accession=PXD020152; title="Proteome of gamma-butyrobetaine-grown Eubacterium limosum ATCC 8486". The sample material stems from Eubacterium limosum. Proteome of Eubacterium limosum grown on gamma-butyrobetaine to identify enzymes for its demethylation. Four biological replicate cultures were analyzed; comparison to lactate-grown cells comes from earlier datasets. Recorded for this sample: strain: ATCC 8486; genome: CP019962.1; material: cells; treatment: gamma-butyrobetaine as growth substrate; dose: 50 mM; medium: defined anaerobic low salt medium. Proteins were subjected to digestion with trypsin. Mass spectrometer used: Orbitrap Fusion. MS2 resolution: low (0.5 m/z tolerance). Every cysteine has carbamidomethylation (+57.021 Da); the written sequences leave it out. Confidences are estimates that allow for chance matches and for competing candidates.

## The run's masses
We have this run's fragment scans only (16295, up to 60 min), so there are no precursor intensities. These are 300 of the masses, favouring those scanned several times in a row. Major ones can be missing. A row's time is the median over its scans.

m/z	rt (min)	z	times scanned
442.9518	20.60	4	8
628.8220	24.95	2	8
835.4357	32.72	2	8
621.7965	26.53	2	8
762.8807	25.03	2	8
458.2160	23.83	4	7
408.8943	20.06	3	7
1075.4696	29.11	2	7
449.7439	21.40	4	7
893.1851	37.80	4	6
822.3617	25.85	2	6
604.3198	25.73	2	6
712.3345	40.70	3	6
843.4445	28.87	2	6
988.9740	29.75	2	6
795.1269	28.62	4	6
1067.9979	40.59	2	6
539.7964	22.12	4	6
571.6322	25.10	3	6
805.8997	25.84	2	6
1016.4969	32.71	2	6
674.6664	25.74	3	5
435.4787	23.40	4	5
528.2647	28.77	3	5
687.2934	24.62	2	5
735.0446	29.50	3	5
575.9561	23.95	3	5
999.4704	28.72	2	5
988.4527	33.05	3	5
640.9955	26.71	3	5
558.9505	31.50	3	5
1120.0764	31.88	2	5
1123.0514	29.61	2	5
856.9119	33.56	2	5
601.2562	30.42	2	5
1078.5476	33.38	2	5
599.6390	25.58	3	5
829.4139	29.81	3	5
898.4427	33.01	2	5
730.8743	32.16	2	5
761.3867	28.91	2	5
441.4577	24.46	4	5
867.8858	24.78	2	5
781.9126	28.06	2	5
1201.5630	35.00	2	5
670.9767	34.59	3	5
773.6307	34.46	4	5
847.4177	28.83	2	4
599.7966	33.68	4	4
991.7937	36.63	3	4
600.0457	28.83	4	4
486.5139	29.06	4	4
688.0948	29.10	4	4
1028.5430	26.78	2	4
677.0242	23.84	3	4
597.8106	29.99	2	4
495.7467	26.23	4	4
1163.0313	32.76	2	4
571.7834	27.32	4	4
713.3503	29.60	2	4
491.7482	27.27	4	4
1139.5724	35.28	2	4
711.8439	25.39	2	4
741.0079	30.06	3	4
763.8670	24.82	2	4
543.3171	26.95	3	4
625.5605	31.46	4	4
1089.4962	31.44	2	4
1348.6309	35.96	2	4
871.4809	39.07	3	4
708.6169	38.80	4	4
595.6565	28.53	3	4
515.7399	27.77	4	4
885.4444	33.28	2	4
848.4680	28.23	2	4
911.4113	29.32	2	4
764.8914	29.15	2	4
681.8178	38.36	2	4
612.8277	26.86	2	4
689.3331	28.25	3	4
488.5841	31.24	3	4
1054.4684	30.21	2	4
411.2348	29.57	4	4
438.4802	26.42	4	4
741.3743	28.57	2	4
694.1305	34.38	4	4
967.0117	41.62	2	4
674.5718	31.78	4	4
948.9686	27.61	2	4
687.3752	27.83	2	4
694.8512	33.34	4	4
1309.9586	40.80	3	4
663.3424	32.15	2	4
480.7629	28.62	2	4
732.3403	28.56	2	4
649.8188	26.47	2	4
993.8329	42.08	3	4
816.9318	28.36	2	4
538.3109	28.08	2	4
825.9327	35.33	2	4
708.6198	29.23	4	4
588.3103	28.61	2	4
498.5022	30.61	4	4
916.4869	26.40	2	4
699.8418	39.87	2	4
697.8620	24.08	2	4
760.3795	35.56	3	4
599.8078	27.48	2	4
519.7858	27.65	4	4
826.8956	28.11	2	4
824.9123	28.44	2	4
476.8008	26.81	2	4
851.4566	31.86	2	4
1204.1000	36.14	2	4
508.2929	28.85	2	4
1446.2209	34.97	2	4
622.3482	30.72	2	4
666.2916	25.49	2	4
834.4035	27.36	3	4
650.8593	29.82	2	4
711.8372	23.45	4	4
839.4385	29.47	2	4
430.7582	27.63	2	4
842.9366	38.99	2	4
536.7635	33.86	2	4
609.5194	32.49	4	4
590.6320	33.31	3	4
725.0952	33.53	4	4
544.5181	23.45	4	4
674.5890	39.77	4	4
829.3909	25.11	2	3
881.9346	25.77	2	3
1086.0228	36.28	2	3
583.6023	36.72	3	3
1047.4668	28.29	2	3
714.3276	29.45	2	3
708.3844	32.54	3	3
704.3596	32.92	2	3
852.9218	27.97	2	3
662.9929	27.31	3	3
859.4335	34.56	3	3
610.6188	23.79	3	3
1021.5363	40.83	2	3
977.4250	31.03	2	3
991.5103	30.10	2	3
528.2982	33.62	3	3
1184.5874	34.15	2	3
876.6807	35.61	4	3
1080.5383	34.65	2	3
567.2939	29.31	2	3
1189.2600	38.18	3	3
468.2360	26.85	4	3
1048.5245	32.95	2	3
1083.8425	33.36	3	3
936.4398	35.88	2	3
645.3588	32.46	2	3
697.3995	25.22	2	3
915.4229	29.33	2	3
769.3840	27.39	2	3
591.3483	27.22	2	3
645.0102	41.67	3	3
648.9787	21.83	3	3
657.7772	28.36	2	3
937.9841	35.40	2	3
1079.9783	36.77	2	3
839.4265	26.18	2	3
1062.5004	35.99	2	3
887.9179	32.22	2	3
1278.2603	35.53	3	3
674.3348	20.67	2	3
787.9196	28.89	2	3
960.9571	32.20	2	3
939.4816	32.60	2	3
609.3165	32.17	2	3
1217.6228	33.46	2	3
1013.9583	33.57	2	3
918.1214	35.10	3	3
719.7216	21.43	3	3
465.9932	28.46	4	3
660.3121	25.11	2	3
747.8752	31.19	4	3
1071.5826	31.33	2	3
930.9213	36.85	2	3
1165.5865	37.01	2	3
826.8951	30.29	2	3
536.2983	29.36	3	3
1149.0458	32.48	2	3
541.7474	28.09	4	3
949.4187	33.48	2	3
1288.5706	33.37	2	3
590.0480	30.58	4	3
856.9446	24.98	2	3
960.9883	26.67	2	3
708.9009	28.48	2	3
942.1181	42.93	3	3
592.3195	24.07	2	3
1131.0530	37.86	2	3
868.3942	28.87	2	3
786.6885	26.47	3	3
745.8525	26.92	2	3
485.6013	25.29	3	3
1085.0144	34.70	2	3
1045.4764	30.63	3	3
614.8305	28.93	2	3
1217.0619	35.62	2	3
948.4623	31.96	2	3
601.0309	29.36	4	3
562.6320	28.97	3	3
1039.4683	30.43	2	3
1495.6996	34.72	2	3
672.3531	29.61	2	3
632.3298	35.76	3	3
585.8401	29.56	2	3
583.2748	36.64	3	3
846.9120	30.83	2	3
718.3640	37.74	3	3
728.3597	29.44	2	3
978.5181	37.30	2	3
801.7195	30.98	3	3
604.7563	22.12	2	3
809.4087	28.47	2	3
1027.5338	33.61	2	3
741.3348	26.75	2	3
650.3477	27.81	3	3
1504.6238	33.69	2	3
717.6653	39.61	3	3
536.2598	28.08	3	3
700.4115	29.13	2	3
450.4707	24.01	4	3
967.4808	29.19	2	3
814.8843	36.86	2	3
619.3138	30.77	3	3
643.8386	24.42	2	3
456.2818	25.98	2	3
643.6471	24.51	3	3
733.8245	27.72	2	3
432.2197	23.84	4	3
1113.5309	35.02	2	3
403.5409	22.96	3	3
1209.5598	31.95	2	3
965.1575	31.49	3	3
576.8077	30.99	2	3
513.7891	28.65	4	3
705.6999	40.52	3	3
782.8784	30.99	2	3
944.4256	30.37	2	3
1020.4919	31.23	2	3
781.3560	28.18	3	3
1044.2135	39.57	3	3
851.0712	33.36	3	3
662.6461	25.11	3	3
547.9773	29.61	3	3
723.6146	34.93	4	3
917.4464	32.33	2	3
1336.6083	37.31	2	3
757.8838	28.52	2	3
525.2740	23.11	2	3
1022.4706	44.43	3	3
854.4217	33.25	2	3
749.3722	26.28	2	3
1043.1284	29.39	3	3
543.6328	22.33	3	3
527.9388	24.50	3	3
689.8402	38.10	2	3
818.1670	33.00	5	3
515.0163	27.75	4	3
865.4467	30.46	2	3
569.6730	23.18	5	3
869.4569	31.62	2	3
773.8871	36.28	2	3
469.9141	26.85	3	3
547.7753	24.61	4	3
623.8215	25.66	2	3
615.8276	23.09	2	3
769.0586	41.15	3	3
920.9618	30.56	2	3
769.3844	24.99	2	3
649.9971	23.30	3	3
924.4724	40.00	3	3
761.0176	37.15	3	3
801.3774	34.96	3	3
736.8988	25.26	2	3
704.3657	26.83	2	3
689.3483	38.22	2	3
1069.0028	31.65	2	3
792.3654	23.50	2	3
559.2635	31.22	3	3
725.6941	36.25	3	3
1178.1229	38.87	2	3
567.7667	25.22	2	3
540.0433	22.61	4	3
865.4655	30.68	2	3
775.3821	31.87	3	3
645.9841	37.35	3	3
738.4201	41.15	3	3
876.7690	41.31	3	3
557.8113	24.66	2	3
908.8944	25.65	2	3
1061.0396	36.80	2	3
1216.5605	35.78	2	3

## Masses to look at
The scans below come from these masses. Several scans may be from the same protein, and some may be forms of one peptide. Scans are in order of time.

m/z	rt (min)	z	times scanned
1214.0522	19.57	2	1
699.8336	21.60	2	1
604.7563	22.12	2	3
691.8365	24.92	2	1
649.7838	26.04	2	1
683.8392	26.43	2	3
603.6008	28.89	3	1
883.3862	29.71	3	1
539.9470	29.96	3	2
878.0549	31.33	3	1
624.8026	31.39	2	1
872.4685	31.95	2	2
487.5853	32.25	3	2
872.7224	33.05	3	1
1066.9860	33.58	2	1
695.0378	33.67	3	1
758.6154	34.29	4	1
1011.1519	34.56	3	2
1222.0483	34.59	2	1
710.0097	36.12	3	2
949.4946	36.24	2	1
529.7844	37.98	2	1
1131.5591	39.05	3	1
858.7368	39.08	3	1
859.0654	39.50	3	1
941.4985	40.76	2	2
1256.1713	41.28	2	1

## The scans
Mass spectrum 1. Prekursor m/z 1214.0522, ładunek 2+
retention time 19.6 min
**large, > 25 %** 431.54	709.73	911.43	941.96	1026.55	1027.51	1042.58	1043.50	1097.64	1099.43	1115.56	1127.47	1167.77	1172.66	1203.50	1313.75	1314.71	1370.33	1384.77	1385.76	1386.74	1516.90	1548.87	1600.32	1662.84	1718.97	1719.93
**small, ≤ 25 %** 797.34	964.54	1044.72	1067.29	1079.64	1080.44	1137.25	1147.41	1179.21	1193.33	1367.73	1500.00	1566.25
Possible peptides:
* GVIYLYGNYAGDVMNFDMGAEK [probable]
Protein: PTS-dependent dihydroxyacetone kinase, dihydroxyacetone-binding subunit DhaK (dhaK_4, A0A6N3ECA4)
Identified fragments:
b6 709.73
y7 797.34
y8 911.43
b9-17 1026.55
b9-17 M+1 1027.51
y9 1042.58
y9 M+1 1043.50
y19^2 1079.64
b10-17 1097.64
y12 1313.75
y12 M+1 1314.71
b13-18 or y13-17 1367.73
y13 1384.77
b13 1385.76
b13 M+1 1386.74
b14-17 1500.00
b14 1516.90
y16 1718.97
y16 M+1 1719.93

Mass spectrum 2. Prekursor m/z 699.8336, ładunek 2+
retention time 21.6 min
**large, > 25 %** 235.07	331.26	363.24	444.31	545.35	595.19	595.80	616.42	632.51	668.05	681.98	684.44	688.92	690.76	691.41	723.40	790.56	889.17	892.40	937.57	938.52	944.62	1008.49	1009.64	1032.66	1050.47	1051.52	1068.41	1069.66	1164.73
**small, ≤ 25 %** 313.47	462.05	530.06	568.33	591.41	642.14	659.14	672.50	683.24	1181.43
Possible peptides:
* SM(ox)GVAM(ox)SSATLPSK [confident]
Protein: PTS-dependent dihydroxyacetone kinase, dihydroxyacetone-binding subunit DhaK (dhaK_4, A0A6N3ECA4)
Identified fragments:
b2 235.07
y3 331.26
a4 363.24
y4 444.31
b5 462.05
y5 545.35
y6 616.42
p-18^2 690.76
y8 790.56
y9 937.57
y9 M+1 938.52
y10 1008.49
y10 M+1 1009.64
b11-18 1050.47
b11 1068.41
y12 1164.73

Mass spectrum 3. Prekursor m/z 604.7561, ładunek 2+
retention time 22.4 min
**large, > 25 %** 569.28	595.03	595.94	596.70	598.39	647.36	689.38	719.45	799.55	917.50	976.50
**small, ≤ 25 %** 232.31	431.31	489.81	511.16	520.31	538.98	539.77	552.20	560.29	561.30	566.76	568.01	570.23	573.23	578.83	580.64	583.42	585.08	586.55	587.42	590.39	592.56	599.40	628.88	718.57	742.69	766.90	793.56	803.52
Possible peptides:
* MCDLEEAQGR [confident]
Protein: PTS-dependent dihydroxyacetone kinase, dihydroxyacetone-binding subunit DhaK (dhaK_4, A0A6N3ECA4)
Identified fragments:
y2 232.31
y4 431.31
b4 520.31
y5 560.29
p-18^2 595.94
y6 689.38
y8 917.50

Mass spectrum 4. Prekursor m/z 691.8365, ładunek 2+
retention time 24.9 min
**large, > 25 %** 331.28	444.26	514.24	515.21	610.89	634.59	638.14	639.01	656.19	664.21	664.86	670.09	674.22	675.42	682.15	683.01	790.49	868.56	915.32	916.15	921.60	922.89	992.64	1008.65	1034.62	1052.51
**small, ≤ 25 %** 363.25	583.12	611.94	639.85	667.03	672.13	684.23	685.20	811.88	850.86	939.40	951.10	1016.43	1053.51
Against scan 2, this peptide measures about 15.99 Da lighter. The peaks in common include scan 2's y3, y4, y8 and y10. Shifted by that mass: scan 2's b11 to 1052.51.
Possible peptides:
* SMGVAM(ox)SSATLPSK [likely]
* SM(ox)GVAMSSATLPSK [unlikely]
The fragments leave the site open.
Protein: PTS-dependent dihydroxyacetone kinase, dihydroxyacetone-binding subunit DhaK (dhaK_4, A0A6N3ECA4)
Identified fragments under the best match:
y3 331.28
y4 444.26
y12^2 583.12
p-18^2 683.01
y8 790.49
b10 939.40
y10 1008.65
b11 1052.51
b11 M+1 1053.51

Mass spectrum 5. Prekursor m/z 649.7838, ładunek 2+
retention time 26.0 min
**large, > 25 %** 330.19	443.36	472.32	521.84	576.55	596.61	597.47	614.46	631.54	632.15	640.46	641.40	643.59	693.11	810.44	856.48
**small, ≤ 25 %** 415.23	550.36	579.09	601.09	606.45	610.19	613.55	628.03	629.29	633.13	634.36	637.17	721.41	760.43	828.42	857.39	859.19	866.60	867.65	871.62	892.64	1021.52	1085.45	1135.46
Possible peptides:
* DVDIYGNN(deam)EMK [likely]
* DVDIYGN(deam)NEMK [unlikely]
The fragments leave the site open.
Protein: Glutaredoxin (grxC, A0A6N3HK20)
Identified fragments under the best match:
b3 330.19
a4 415.23
b4 443.36
b5 606.45
p-18^2 640.46
y6 693.11
b7-17 760.43
y7 856.48
y7 M+1 857.39
b8 892.64
b9 1021.52
b10-17 1135.46

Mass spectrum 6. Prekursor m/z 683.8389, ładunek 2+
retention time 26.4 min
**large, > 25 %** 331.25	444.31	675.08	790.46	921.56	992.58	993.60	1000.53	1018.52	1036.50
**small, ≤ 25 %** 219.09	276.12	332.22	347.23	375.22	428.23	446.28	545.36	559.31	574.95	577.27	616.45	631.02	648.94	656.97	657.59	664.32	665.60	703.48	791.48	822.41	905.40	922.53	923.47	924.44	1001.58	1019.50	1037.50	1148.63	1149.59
Relative to scan 2, this peptide measures about 31.99 Da lighter. Recurring here: scan 2's y3, y4, y5, y6 and y8. Moved by the same mass: scan 2's b11 to 1036.50.
Possible peptides:
* SMGVAMSSATLPSK [confident]
Protein: PTS-dependent dihydroxyacetone kinase, dihydroxyacetone-binding subunit DhaK (dhaK_4, A0A6N3ECA4)
Identified fragments:
b2 219.09
b3 276.12
y3 331.25
a4 347.23
b4 375.22
b5-18 428.23
y4 444.31
b5 446.28
y5 545.36
b6-18 559.31
y12^2 574.95
b6 577.27
y6 616.45
b7 664.32
p-18^2 675.08
y7 703.48
y8 790.46
y8 M+1 791.48
b9 822.41
b10-18 905.40
y9 921.56
y9 M+1 922.53
b10 923.47
b10 M+1 924.44
y10 992.58
y10 M+1 993.60
b11-18 1018.52
b11-18 M+1 1019.50
b11 1036.50
b11 M+1 1037.50
y12 1148.63
y12 M+1 1149.59

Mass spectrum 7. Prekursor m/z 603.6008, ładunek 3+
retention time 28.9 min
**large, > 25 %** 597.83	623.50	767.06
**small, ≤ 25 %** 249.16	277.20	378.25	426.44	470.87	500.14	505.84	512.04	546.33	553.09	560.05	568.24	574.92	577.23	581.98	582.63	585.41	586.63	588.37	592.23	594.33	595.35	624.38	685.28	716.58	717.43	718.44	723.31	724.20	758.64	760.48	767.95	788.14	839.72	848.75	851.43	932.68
Possible peptides:
* LYTWPHCPFCN(deam)NAK [possible]
* LYTWPHCPFCNN(deam)AK [possible]
The fragments leave the site open.
Protein: Glutaredoxin (grxC, A0A6N3HK20)
Identified fragments under the best match:
a2 249.16
b2 277.20
b3 378.25
y7^2 426.44
b4-18 546.33
y9^2 574.92
p-18^3 597.83
y10^2 623.50
y11^2 716.58
y12^2 767.06
y7 851.43

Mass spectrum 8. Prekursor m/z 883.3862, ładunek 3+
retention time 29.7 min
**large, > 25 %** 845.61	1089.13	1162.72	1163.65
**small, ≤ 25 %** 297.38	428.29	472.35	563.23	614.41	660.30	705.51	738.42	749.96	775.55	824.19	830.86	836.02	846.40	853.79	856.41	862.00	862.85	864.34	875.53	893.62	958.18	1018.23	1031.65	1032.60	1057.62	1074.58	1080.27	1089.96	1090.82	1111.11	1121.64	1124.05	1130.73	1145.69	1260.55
Possible peptides:
* GGPIFDM(ox)EDGDMEIGM(ox)GIHGEPGVR [likely]
* GGPIFDM(ox)EDGDM(ox)EIGMGIHGEPGVR [unlikely]
The fragments leave the site open.
Protein: PTS-dependent dihydroxyacetone kinase, dihydroxyacetone-binding subunit DhaK (dhaK_4, A0A6N3ECA4)
Identified fragments under the best match:
a4 297.38
y4 428.29
b5 472.35
y6 614.41
y14^2 749.96
y21^3 775.55
y16^2 836.02
y23^3 845.61
y17^2 893.62
y18^2 958.18
b19^2 1018.23
y19^2 1031.65
y20-18^2 1080.27
y20^2 1089.13
b21^2 1111.11
y21^2 1162.72

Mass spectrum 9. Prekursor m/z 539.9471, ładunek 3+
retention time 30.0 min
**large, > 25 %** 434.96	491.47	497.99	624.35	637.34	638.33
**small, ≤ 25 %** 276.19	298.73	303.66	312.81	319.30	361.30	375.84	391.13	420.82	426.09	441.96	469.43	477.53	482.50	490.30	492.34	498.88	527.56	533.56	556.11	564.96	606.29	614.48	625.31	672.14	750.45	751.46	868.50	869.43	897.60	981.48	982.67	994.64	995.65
Possible peptides:
* TGQHTVPFIFVDEK [confident]
Protein: Glutaredoxin (grxC, A0A6N3HK20)
Identified fragments:
y2 276.19
b6^2 312.81
y5^2 319.30
b7^2 361.30
y6^2 375.84
y3 391.13
b8^2 434.96
b9-18^2 482.50
y4 490.30
b9^2 491.47
y8^2 497.99
b10^2 564.96
b6-18 606.29
b11^2 614.48
b6 624.35
b6 M+1 625.31
y5 637.34
y5 M+1 638.33
b12^2 672.14
y6 750.45
y6 M+1 751.46
b8 868.50
b8 M+1 869.43
y7 897.60
b9 981.48
b9 M+1 982.67
y8 994.64
y8 M+1 995.65

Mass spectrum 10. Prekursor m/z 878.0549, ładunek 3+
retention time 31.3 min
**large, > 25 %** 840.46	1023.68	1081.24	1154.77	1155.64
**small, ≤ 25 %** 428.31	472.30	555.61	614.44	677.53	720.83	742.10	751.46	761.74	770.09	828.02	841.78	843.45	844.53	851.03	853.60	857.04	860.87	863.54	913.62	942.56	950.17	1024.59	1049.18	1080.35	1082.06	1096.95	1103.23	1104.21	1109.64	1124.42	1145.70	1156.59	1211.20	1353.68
Possible peptides:
* GGPIFDM(ox)EDGDMEIGMGIHGEPGVR [confident]
Protein: PTS-dependent dihydroxyacetone kinase, dihydroxyacetone-binding subunit DhaK (dhaK_4, A0A6N3ECA4)
Identified fragments:
y4 428.31
b5 472.30
y11^2 555.61
y6 614.44
y14^2 742.10
y7 751.46
y16^2 828.02
y23^3 840.46
b8 863.54
y18^2 950.17
y19^2 1023.68
y20^2 1081.24
b21^2 1103.23
y11 1109.64
y21-18^2 1145.70
y21^2 1154.77
y22^2 1211.20

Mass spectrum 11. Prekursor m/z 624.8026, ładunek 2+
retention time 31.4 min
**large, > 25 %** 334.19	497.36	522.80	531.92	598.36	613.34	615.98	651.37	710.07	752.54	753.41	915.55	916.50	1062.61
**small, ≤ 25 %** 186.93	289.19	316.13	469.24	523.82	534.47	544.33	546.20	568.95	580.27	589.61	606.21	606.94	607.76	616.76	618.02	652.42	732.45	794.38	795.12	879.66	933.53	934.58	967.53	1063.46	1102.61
Possible peptides:
* DAFYTPIYMK [confident]
Protein: Pyridinium-3,5-bisthiocarboxylic acid mononucleotide nickel insertion protein (larC, A0ABT5USZ5)
Identified fragments:
b3-18 316.13
b3 334.19
a4 469.24
b4 497.36
y8-18^2 522.80
y8^2 531.92
b5-18 580.27
b5 598.36
p-18^2 615.98
y5 651.37
y5 M+1 652.42
y6 752.54
y6 M+1 753.41
y7 915.55
y7 M+1 916.50
y8 1062.61
y8 M+1 1063.46
b9 1102.61

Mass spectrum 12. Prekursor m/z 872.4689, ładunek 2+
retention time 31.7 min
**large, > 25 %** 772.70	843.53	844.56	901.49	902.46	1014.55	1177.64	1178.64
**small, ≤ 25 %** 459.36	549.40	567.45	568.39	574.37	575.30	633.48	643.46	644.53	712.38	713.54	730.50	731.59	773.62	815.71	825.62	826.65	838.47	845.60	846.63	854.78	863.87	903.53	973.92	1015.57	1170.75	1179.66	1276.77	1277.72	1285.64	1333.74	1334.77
Possible peptides:
* LSPIGVYIPTEN(deam)NVAR [probable]
Protein: Desulfoferrodoxin (B2M23_17185, A0AAC9QX76)
Identified fragments:
y4 459.36
b6-18 549.40
b6 567.45
b6 M+1 568.39
y5 574.37
y5 M+1 575.30
b7-18 712.38
b7-18 M+1 713.54
b7 730.50
b7 M+1 731.59
y14^2 772.70
b8-18 825.62
b8-18 M+1 826.65
b8 843.53
b8 M+1 844.56
y8 901.49
y8 M+1 902.46
y9 1014.55
y9 M+1 1015.57
b11 1170.75
y10 1177.64
y10 M+1 1178.64
y11 1276.77
y11 M+1 1277.72
b12 1285.64
y12 1333.74
y12 M+1 1334.77

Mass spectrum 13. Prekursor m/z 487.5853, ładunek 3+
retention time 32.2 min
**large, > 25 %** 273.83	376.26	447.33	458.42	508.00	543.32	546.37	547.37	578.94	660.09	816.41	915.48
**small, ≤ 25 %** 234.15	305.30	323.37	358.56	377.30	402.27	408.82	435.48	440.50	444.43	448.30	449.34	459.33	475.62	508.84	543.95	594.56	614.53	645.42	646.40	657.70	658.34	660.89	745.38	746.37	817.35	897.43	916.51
Possible peptides:
* AAMGADLDAVVAAASK [confident]
Protein: PTS-dependent dihydroxyacetone kinase, dihydroxyacetone-binding subunit DhaK (dhaK_4, A0A6N3ECA4)
Identified fragments:
y2 234.15
y6^2 273.83
y3 305.30
y7^2 323.37
y4 376.26
y4 M+1 377.30
b5 402.27
b9^2 408.82
y5 447.33
y5 M+1 448.30
b10-18^2 449.34
b10^2 458.42
b11^2 508.00
b12^2 543.32
y6 546.37
y6 M+1 547.37
b13^2 578.94
y13^2 594.56
b14^2 614.53
y7 645.42
y7 M+1 646.40
y14^2 660.09
b8 745.38
b8 M+1 746.37
b9 816.41
b9 M+1 817.35
b10-18 897.43
b10 915.48
b10 M+1 916.51

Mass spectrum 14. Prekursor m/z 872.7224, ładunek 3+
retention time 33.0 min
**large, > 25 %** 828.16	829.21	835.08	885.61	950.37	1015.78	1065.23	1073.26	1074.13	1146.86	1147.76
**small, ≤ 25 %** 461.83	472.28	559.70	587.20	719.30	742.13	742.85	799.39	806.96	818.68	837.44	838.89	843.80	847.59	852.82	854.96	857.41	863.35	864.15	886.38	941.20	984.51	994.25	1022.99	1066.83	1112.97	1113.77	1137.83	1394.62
Relative to scan 10, the neutral mass is about 16.00 Da lighter. Shared peaks include that scan's b5, y14^2, y16^2 and y18^2. Shifted by that mass, divided by the ion's charge: scan 10's y19^2 to 1015.78, y20^2 to 1073.26, y21^2 to 1146.86, y23^3 to 835.08.
Possible peptides:
* GGPIFDMEDGDMEIGMGIHGEPGVR [probable]
Protein: PTS-dependent dihydroxyacetone kinase, dihydroxyacetone-binding subunit DhaK (dhaK_4, A0A6N3ECA4)
Identified fragments:
b5 472.28
b6 587.20
y14^2 742.13
y15^2 799.39
y16^2 828.16
y23^3 835.08
y17^2 885.61
y18^2 950.37
y19^2 1015.78
y20^2 1073.26
y21^2 1146.86
b13 1394.62

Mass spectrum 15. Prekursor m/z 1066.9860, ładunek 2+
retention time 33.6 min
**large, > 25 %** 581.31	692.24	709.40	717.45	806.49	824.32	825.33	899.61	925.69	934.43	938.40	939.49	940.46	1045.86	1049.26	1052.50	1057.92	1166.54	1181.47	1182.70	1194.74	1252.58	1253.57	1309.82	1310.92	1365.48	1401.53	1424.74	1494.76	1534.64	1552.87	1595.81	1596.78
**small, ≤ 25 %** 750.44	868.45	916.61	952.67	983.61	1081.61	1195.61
Possible peptides:
* FIGGYTELAELDN(deam)QGDFDK [probable]
Protein: Glutaredoxin (grxC, A0A6N3HK20)
Identified fragments:
y5 581.31
y6 709.40
b7-18 750.44
y7-18 806.49
y7 824.32
y7 M+1 825.33
y16-18^2 899.61
y8 939.49
y8 M+1 940.46
b9 952.67
y9 1052.50
p-18^2 1057.92
b10 1081.61
y10 1181.47
b11 1194.74
b11 M+1 1195.61
y11 1252.58
y11 M+1 1253.57
b12 1309.82
b12 M+1 1310.92
b13 1424.74
y13 1494.76
b14 1552.87
y14 1595.81
y14 M+1 1596.78

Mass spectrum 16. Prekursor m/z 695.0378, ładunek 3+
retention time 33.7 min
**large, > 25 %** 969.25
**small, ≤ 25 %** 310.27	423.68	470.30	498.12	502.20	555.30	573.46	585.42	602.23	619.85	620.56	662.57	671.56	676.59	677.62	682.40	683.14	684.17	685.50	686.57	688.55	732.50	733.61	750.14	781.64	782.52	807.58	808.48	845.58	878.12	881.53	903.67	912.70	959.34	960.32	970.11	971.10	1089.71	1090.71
Possible peptides:
* GKIEPADAVIDEIM(ox)DPILK [confident]
Protein: PTS-dependent dihydroxyacetone kinase, dihydroxyacetone-binding subunit DhaK (dhaK_4, A0A6N3ECA4)
Identified fragments:
y4 470.30
b11^2 555.30
y5 585.42
b12^2 619.85
b13^2 676.59
y6 732.50
b14^2 750.14
b8 782.52
b15^2 807.58
y7 845.58
b9 881.53
b17-18^2 903.67
b17^2 912.70
b18-18^2 960.32
b18^2 969.25
y9 1089.71
y9 M+1 1090.71

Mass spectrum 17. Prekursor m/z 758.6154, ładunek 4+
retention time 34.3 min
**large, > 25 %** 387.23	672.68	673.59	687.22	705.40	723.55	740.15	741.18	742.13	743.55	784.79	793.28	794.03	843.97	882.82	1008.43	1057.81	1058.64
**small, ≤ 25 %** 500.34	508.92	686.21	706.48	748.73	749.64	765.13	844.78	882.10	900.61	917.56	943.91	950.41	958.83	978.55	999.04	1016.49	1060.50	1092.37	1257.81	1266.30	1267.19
Possible peptides:
* ADEEDDIRVETVLVTDDVVSSENIPDR selected as M+1 [probable]
Protein: PTS-dependent dihydroxyacetone kinase, dihydroxyacetone-binding subunit DhaK (dhaK_4, A0A6N3ECA4)
Identified fragments:
y3 387.23
y4 500.34
y9^2 508.92
y12^2 673.59
b12^2 687.22
b13^2 or y6 743.55
y20^3 748.73
b14^2 793.28
y8 917.56
b17^2 958.83
b18-18^2 999.04
b18^2 1008.43
y9 1016.49
b19^2 1057.81
b23^2 1266.30

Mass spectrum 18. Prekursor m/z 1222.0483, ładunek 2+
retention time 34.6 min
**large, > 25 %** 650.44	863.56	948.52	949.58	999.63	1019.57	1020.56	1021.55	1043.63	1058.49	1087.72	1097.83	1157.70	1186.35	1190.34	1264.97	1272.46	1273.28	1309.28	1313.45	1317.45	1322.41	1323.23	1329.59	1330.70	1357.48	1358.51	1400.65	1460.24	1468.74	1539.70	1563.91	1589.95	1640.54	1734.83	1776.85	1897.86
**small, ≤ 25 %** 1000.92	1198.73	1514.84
Against scan 1, this peptide measures about 15.99 Da heavier. Moved by the same mass, divided by the ion's charge: scan 1's y9 to 1058.49, y12 to 1329.59, y13 to 1400.65, y16 to 1734.83, y19^2 to 1087.72.
Possible peptides:
* GVIYLYGNYAGDVM(ox)NFDMGAEK [probable]
Protein: PTS-dependent dihydroxyacetone kinase, dihydroxyacetone-binding subunit DhaK (dhaK_4, A0A6N3ECA4)
Identified fragments:
y6 650.44
b8-17 863.56
b9 1043.63
y9 1058.49
y19^2 1087.72
y10 1157.70
y11 1272.46
y11 M+1 1273.28
y12 1329.59
y12 M+1 1330.70
y13 1400.65
b14-18 1514.84
y14 1563.91
y16 1734.83
b16-17 1776.85
y17 1897.86

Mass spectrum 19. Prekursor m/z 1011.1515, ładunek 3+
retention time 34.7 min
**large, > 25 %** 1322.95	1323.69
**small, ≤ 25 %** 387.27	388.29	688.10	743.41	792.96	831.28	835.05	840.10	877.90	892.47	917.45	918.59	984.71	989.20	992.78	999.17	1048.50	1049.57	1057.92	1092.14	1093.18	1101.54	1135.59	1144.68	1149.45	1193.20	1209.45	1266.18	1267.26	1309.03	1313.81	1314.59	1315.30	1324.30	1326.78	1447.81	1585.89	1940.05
Possible peptides:
* ADEEDDIRVETVLVTDDVVSSENIPDR selected as M+1 [possible]
Protein: PTS-dependent dihydroxyacetone kinase, dihydroxyacetone-binding subunit DhaK (dhaK_4, A0A6N3ECA4), if the peptide is right
Identified fragments:
y3 387.27
y3 M+1 388.29
b14^2 792.96
y8 917.45
y8 M+1 918.59
b18-18^2 999.17
b19-18^2 1048.50
b19^2 1057.92
b20-18^2 1092.14
b21-18^2 1135.59
b22^2 1209.45
b23^2 1266.18
b24-18^2 1313.81
b24-17^2 1314.59
b24^2 1322.95

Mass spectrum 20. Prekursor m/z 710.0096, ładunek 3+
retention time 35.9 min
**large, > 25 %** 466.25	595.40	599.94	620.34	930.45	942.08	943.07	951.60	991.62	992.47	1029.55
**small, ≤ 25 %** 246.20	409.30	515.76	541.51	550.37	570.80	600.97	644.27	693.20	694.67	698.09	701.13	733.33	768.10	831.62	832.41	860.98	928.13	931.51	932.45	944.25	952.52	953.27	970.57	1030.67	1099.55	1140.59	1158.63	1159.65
Possible peptides:
* LINDPYDVVEEM(ox)VEGYVK [confident]
Protein: PTS-dependent dihydroxyacetone kinase, dihydroxyacetone-binding subunit DhaK (dhaK_4, A0A6N3ECA4)
Identified fragments:
y2 246.20
y3 409.30
y4 466.25
b9^2 515.76
y9-18^2 541.51
y9^2 550.37
b10-18^2 570.80
y5 595.40
y10^2 599.94
b11^2 644.27
y12-18^2 698.09
b8 930.45
b8 M+1 931.51
b16^2 942.08
y16^2 951.60
y8 970.57
b17^2 991.62
b9 1029.55
b9 M+1 1030.67
y9 1099.55
b10-18 1140.59
b10 1158.63
b10 M+1 1159.65

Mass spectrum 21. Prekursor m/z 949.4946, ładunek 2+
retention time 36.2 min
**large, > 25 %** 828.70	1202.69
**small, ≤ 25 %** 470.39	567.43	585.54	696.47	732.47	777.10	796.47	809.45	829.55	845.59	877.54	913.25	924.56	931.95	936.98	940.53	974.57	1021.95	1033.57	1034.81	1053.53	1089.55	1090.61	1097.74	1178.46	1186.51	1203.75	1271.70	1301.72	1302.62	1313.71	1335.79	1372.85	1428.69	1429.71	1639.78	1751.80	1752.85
Compared with scan 16, the neutral mass is about 185.12 Da lighter. The peaks in common include that scan's y4, y5, y6, y7 and y9. Moved by the same mass: scan 16's b9 to 696.47 (b7 here).
Possible peptides:
* IEPADAVIDEIM(ox)DPILK [confident]
Protein: PTS-dependent dihydroxyacetone kinase, dihydroxyacetone-binding subunit DhaK (dhaK_4, A0A6N3ECA4)
Identified fragments:
y4 470.39
y5-18 567.43
y5 585.54
b7 696.47
y6 732.47
b8 809.45
y15^2 828.70
y7 845.59
b9 924.56
p-18^2 940.53
y8 974.57
b10 1053.53
y9 1089.55
y9 M+1 1090.61
y10 1202.69
y10 M+1 1203.75
y11 1301.72
y11 M+1 1302.62
b12 1313.71
y12 1372.85
b13 1428.69
b13 M+1 1429.71
b16 1751.80

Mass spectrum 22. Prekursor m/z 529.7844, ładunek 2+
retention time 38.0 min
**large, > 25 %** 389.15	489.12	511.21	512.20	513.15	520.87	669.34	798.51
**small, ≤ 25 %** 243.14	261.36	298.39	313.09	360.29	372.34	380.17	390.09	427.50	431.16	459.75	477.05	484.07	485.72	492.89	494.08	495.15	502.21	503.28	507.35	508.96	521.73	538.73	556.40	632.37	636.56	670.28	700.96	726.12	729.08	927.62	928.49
Possible peptides:
* ALIEELEEL [possible]
* ALLEELEEL [possible]
These differ only by I and L, which have the same mass.
Protein: SWIM-type domain-containing protein (B2M23_18375, A0AAC9W4Y1)
Identified fragments under the best match:
y2-18 243.14
y2 261.36
b3 298.39
b4 427.50
y4 503.28
p-18^2 520.87
b5 556.40
y5 632.37
b6 669.34
b6 M+1 670.28
b7 798.51
b8 927.62
b8 M+1 928.49

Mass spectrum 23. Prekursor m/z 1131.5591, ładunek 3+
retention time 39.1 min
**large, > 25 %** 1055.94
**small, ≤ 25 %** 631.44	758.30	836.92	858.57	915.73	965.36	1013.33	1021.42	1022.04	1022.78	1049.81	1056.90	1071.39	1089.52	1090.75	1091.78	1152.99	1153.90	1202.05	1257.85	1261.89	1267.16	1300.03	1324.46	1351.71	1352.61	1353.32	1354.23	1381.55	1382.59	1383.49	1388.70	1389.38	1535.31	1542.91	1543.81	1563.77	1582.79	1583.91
Possible peptides: unassigned

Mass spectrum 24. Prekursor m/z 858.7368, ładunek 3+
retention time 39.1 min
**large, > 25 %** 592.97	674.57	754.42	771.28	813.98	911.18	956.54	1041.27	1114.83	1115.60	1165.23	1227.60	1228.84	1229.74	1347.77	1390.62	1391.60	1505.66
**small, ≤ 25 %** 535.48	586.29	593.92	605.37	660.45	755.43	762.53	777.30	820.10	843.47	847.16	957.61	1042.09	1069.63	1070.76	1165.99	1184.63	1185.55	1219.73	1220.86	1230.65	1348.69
Possible peptides:
* LDDELKELLDYPCDTPYFTQV [confident]
Protein: PTS-dependent dihydroxyacetone kinase, dihydroxyacetone-binding subunit DhaK (dhaK_4, A0A6N3ECA4)
Identified fragments:
b9^2 535.48
b5 586.29
b10^2 592.97
b11^2 674.57
y6 754.42
y6 M+1 755.43
b7 843.47
b15^2 911.18
b8 956.54
b8 M+1 957.61
b17^2 1041.27
b9 1069.63
b9 M+1 1070.76
b18^2 1114.83
b19^2 1165.23
b10 1184.63
b10 M+1 1185.55
y10 1227.60
b20^2 1228.84
b11 1347.77
b11 M+1 1348.69
y11 1390.62
y11 M+1 1391.60
y12 1505.66

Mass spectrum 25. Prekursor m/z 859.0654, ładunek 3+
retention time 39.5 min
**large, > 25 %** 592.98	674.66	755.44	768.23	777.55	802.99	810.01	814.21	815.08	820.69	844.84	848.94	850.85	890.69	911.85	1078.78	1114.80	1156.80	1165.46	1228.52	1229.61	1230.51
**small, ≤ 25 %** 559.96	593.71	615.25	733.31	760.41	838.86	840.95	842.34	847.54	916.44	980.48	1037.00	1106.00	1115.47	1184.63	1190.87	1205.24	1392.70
Relative to scan 24, the neutral mass is about 0.99 Da heavier. The peaks in common include scan 24's b10, b10^2, b11^2, b18^2 and b19^2.
Possible peptides:
* LDDELKELLDYPCDTPYFTQ(deam)V [likely]
Protein: PTS-dependent dihydroxyacetone kinase, dihydroxyacetone-binding subunit DhaK (dhaK_4, A0A6N3ECA4), if the peptide is right
Identified fragments:
b10^2 592.98
b11^2 674.66
y6 755.44
b13^2 802.99
b18-17^2 or b18-18^2 1106.00
b18^2 1114.80
b19^2 1165.46
b10 1184.63
y10 1228.52
b20^2 1229.61

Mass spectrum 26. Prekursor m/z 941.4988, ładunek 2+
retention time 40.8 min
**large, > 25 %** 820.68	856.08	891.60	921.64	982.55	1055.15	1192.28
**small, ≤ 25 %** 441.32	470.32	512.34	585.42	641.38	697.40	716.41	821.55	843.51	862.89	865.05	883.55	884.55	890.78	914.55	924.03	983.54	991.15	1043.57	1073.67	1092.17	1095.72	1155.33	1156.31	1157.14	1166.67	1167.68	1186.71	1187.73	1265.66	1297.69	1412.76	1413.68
Compared with scan 21, the neutral mass is about 15.99 Da lighter. Recurring here: that scan's y4 and y5. Moved by the same mass: that scan's b12 to 1297.69, b13 to 1412.76, y6 to 716.41, y9 to 1073.67, y10 to 1186.71.
Possible peptides:
* IEPADAVIDEIMDPILK [confident]
Protein: PTS-dependent dihydroxyacetone kinase, dihydroxyacetone-binding subunit DhaK (dhaK_4, A0A6N3ECA4)
Identified fragments:
y4 470.32
y5 585.42
y6 716.41
y15^2 820.68
y9 1073.67
b11 1166.67
b11 M+1 1167.68
y10 1186.71
b12 1297.69
b13 1412.76
b13 M+1 1413.68

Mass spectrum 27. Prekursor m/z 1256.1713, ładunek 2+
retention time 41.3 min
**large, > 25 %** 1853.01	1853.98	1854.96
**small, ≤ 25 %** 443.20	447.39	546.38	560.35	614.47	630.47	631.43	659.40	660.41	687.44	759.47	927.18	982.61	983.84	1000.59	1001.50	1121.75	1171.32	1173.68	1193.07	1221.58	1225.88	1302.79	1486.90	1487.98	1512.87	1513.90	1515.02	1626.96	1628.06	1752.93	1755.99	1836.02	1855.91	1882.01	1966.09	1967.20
Possible peptides:
* AVVEFIPENPIETAELEALWIK [confident]
Protein: Desulfoferrodoxin (B2M23_17185, A0AAC9QX76)
Identified fragments:
b5 546.38
y5 630.47
a6 631.43
b6 659.40
b6 M+1 660.41
y6 759.47
y16^2 927.18
b9-17 982.61
y19^2 1121.75
y20^2 1171.32
y10 1173.68
y11 1302.79
y13 1512.87
y13 M+1 1513.90
y14 1626.96
b16 1752.93
y15 1755.99
y16-17 1836.02
y16 1853.01
y16 M+1 1853.98
b17 1882.01
y17 1966.09
y17 M+1 1967.20

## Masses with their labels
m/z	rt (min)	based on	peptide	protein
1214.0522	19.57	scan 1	GVIYLYGNYAGDVMNFDMGAEK	PTS-dependent dihydroxyacetone kinase, dihydroxyacetone-binding subunit DhaK (A0A6N3ECA4)
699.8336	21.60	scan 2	SM(ox)GVAM(ox)SSATLPSK	PTS-dependent dihydroxyacetone kinase, dihydroxyacetone-binding subunit DhaK (A0A6N3ECA4)
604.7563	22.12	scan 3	MCDLEEAQGR	PTS-dependent dihydroxyacetone kinase, dihydroxyacetone-binding subunit DhaK (A0A6N3ECA4)
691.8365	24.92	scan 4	SMGVAM(ox)SSATLPSK (site uncertain)	PTS-dependent dihydroxyacetone kinase, dihydroxyacetone-binding subunit DhaK (A0A6N3ECA4)
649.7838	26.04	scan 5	DVDIYGNN(deam)EMK (site uncertain)	grxC
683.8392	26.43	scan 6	SMGVAMSSATLPSK	PTS-dependent dihydroxyacetone kinase, dihydroxyacetone-binding subunit DhaK (A0A6N3ECA4)
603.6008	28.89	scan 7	LYTWPHCPFCN(deam)NAK (site uncertain)	grxC
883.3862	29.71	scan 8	GGPIFDM(ox)EDGDMEIGM(ox)GIHGEPGVR (site uncertain)	PTS-dependent dihydroxyacetone kinase, dihydroxyacetone-binding subunit DhaK (A0A6N3ECA4)
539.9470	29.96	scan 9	TGQHTVPFIFVDEK	grxC
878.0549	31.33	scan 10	GGPIFDM(ox)EDGDMEIGMGIHGEPGVR	PTS-dependent dihydroxyacetone kinase, dihydroxyacetone-binding subunit DhaK (A0A6N3ECA4)
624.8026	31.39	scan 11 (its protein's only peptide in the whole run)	DAFYTPIYMK	larC (rests on one peptide)
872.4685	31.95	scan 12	LSPIGVYIPTEN(deam)NVAR	Desulfoferrodoxin (A0AAC9QX76)
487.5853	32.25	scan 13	AAMGADLDAVVAAASK	PTS-dependent dihydroxyacetone kinase, dihydroxyacetone-binding subunit DhaK (A0A6N3ECA4)
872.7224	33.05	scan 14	GGPIFDMEDGDMEIGMGIHGEPGVR	PTS-dependent dihydroxyacetone kinase, dihydroxyacetone-binding subunit DhaK (A0A6N3ECA4)
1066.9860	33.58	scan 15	FIGGYTELAELDN(deam)QGDFDK	grxC
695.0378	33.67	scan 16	GKIEPADAVIDEIM(ox)DPILK	PTS-dependent dihydroxyacetone kinase, dihydroxyacetone-binding subunit DhaK (A0A6N3ECA4)
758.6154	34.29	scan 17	ADEEDDIRVETVLVTDDVVSSENIPDR selected as M+1	PTS-dependent dihydroxyacetone kinase, dihydroxyacetone-binding subunit DhaK (A0A6N3ECA4)
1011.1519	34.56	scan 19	ADEEDDIRVETVLVTDDVVSSENIPDR selected as M+1 (uncertain)	PTS-dependent dihydroxyacetone kinase, dihydroxyacetone-binding subunit DhaK (A0A6N3ECA4), if the peptide is right
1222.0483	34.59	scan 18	GVIYLYGNYAGDVM(ox)NFDMGAEK	PTS-dependent dihydroxyacetone kinase, dihydroxyacetone-binding subunit DhaK (A0A6N3ECA4)
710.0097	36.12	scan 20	LINDPYDVVEEM(ox)VEGYVK	PTS-dependent dihydroxyacetone kinase, dihydroxyacetone-binding subunit DhaK (A0A6N3ECA4)
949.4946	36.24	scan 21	IEPADAVIDEIM(ox)DPILK	PTS-dependent dihydroxyacetone kinase, dihydroxyacetone-binding subunit DhaK (A0A6N3ECA4)
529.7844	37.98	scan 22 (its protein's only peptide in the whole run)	ALIEELEEL (I or L uncertain)	SWIM-type domain-containing protein (A0AAC9W4Y1) (rests on one peptide)
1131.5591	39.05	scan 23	unknown	-
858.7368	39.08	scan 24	LDDELKELLDYPCDTPYFTQV	PTS-dependent dihydroxyacetone kinase, dihydroxyacetone-binding subunit DhaK (A0A6N3ECA4)
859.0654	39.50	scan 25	LDDELKELLDYPCDTPYFTQ(deam)V (uncertain)	PTS-dependent dihydroxyacetone kinase, dihydroxyacetone-binding subunit DhaK (A0A6N3ECA4), if the peptide is right
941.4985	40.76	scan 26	IEPADAVIDEIMDPILK	PTS-dependent dihydroxyacetone kinase, dihydroxyacetone-binding subunit DhaK (A0A6N3ECA4)
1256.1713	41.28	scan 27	AVVEFIPENPIETAELEALWIK	Desulfoferrodoxin (A0AAC9QX76)

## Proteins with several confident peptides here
- Scans 1, 2, 3, 4, 6, 8, 10, 13, 14, 16, 17, 18, 20, 21, 24 and 26: 10 peptides of PTS-dependent dihydroxyacetone kinase, dihydroxyacetone-binding subunit DhaK (dhaK_4, A0A6N3ECA4). These scans cover residues 6-23, 31-40, 105-153, 170-185, 192-230, 232-250 and 317-337 of its 338 residues. Scans 19 and 25 may belong here too.
- Scans 5, 7, 9 and 15: 4 peptides of Glutaredoxin (grxC, A0A6N3HK20). These scans cover residues 6-19, 31-41 and 48-80 of its 83 residues.
- Scans 12 and 27: 2 peptides of Desulfoferrodoxin (B2M23_17185, A0AAC9QX76). These scans cover residues 8-29 and 40-55 of its 109 residues.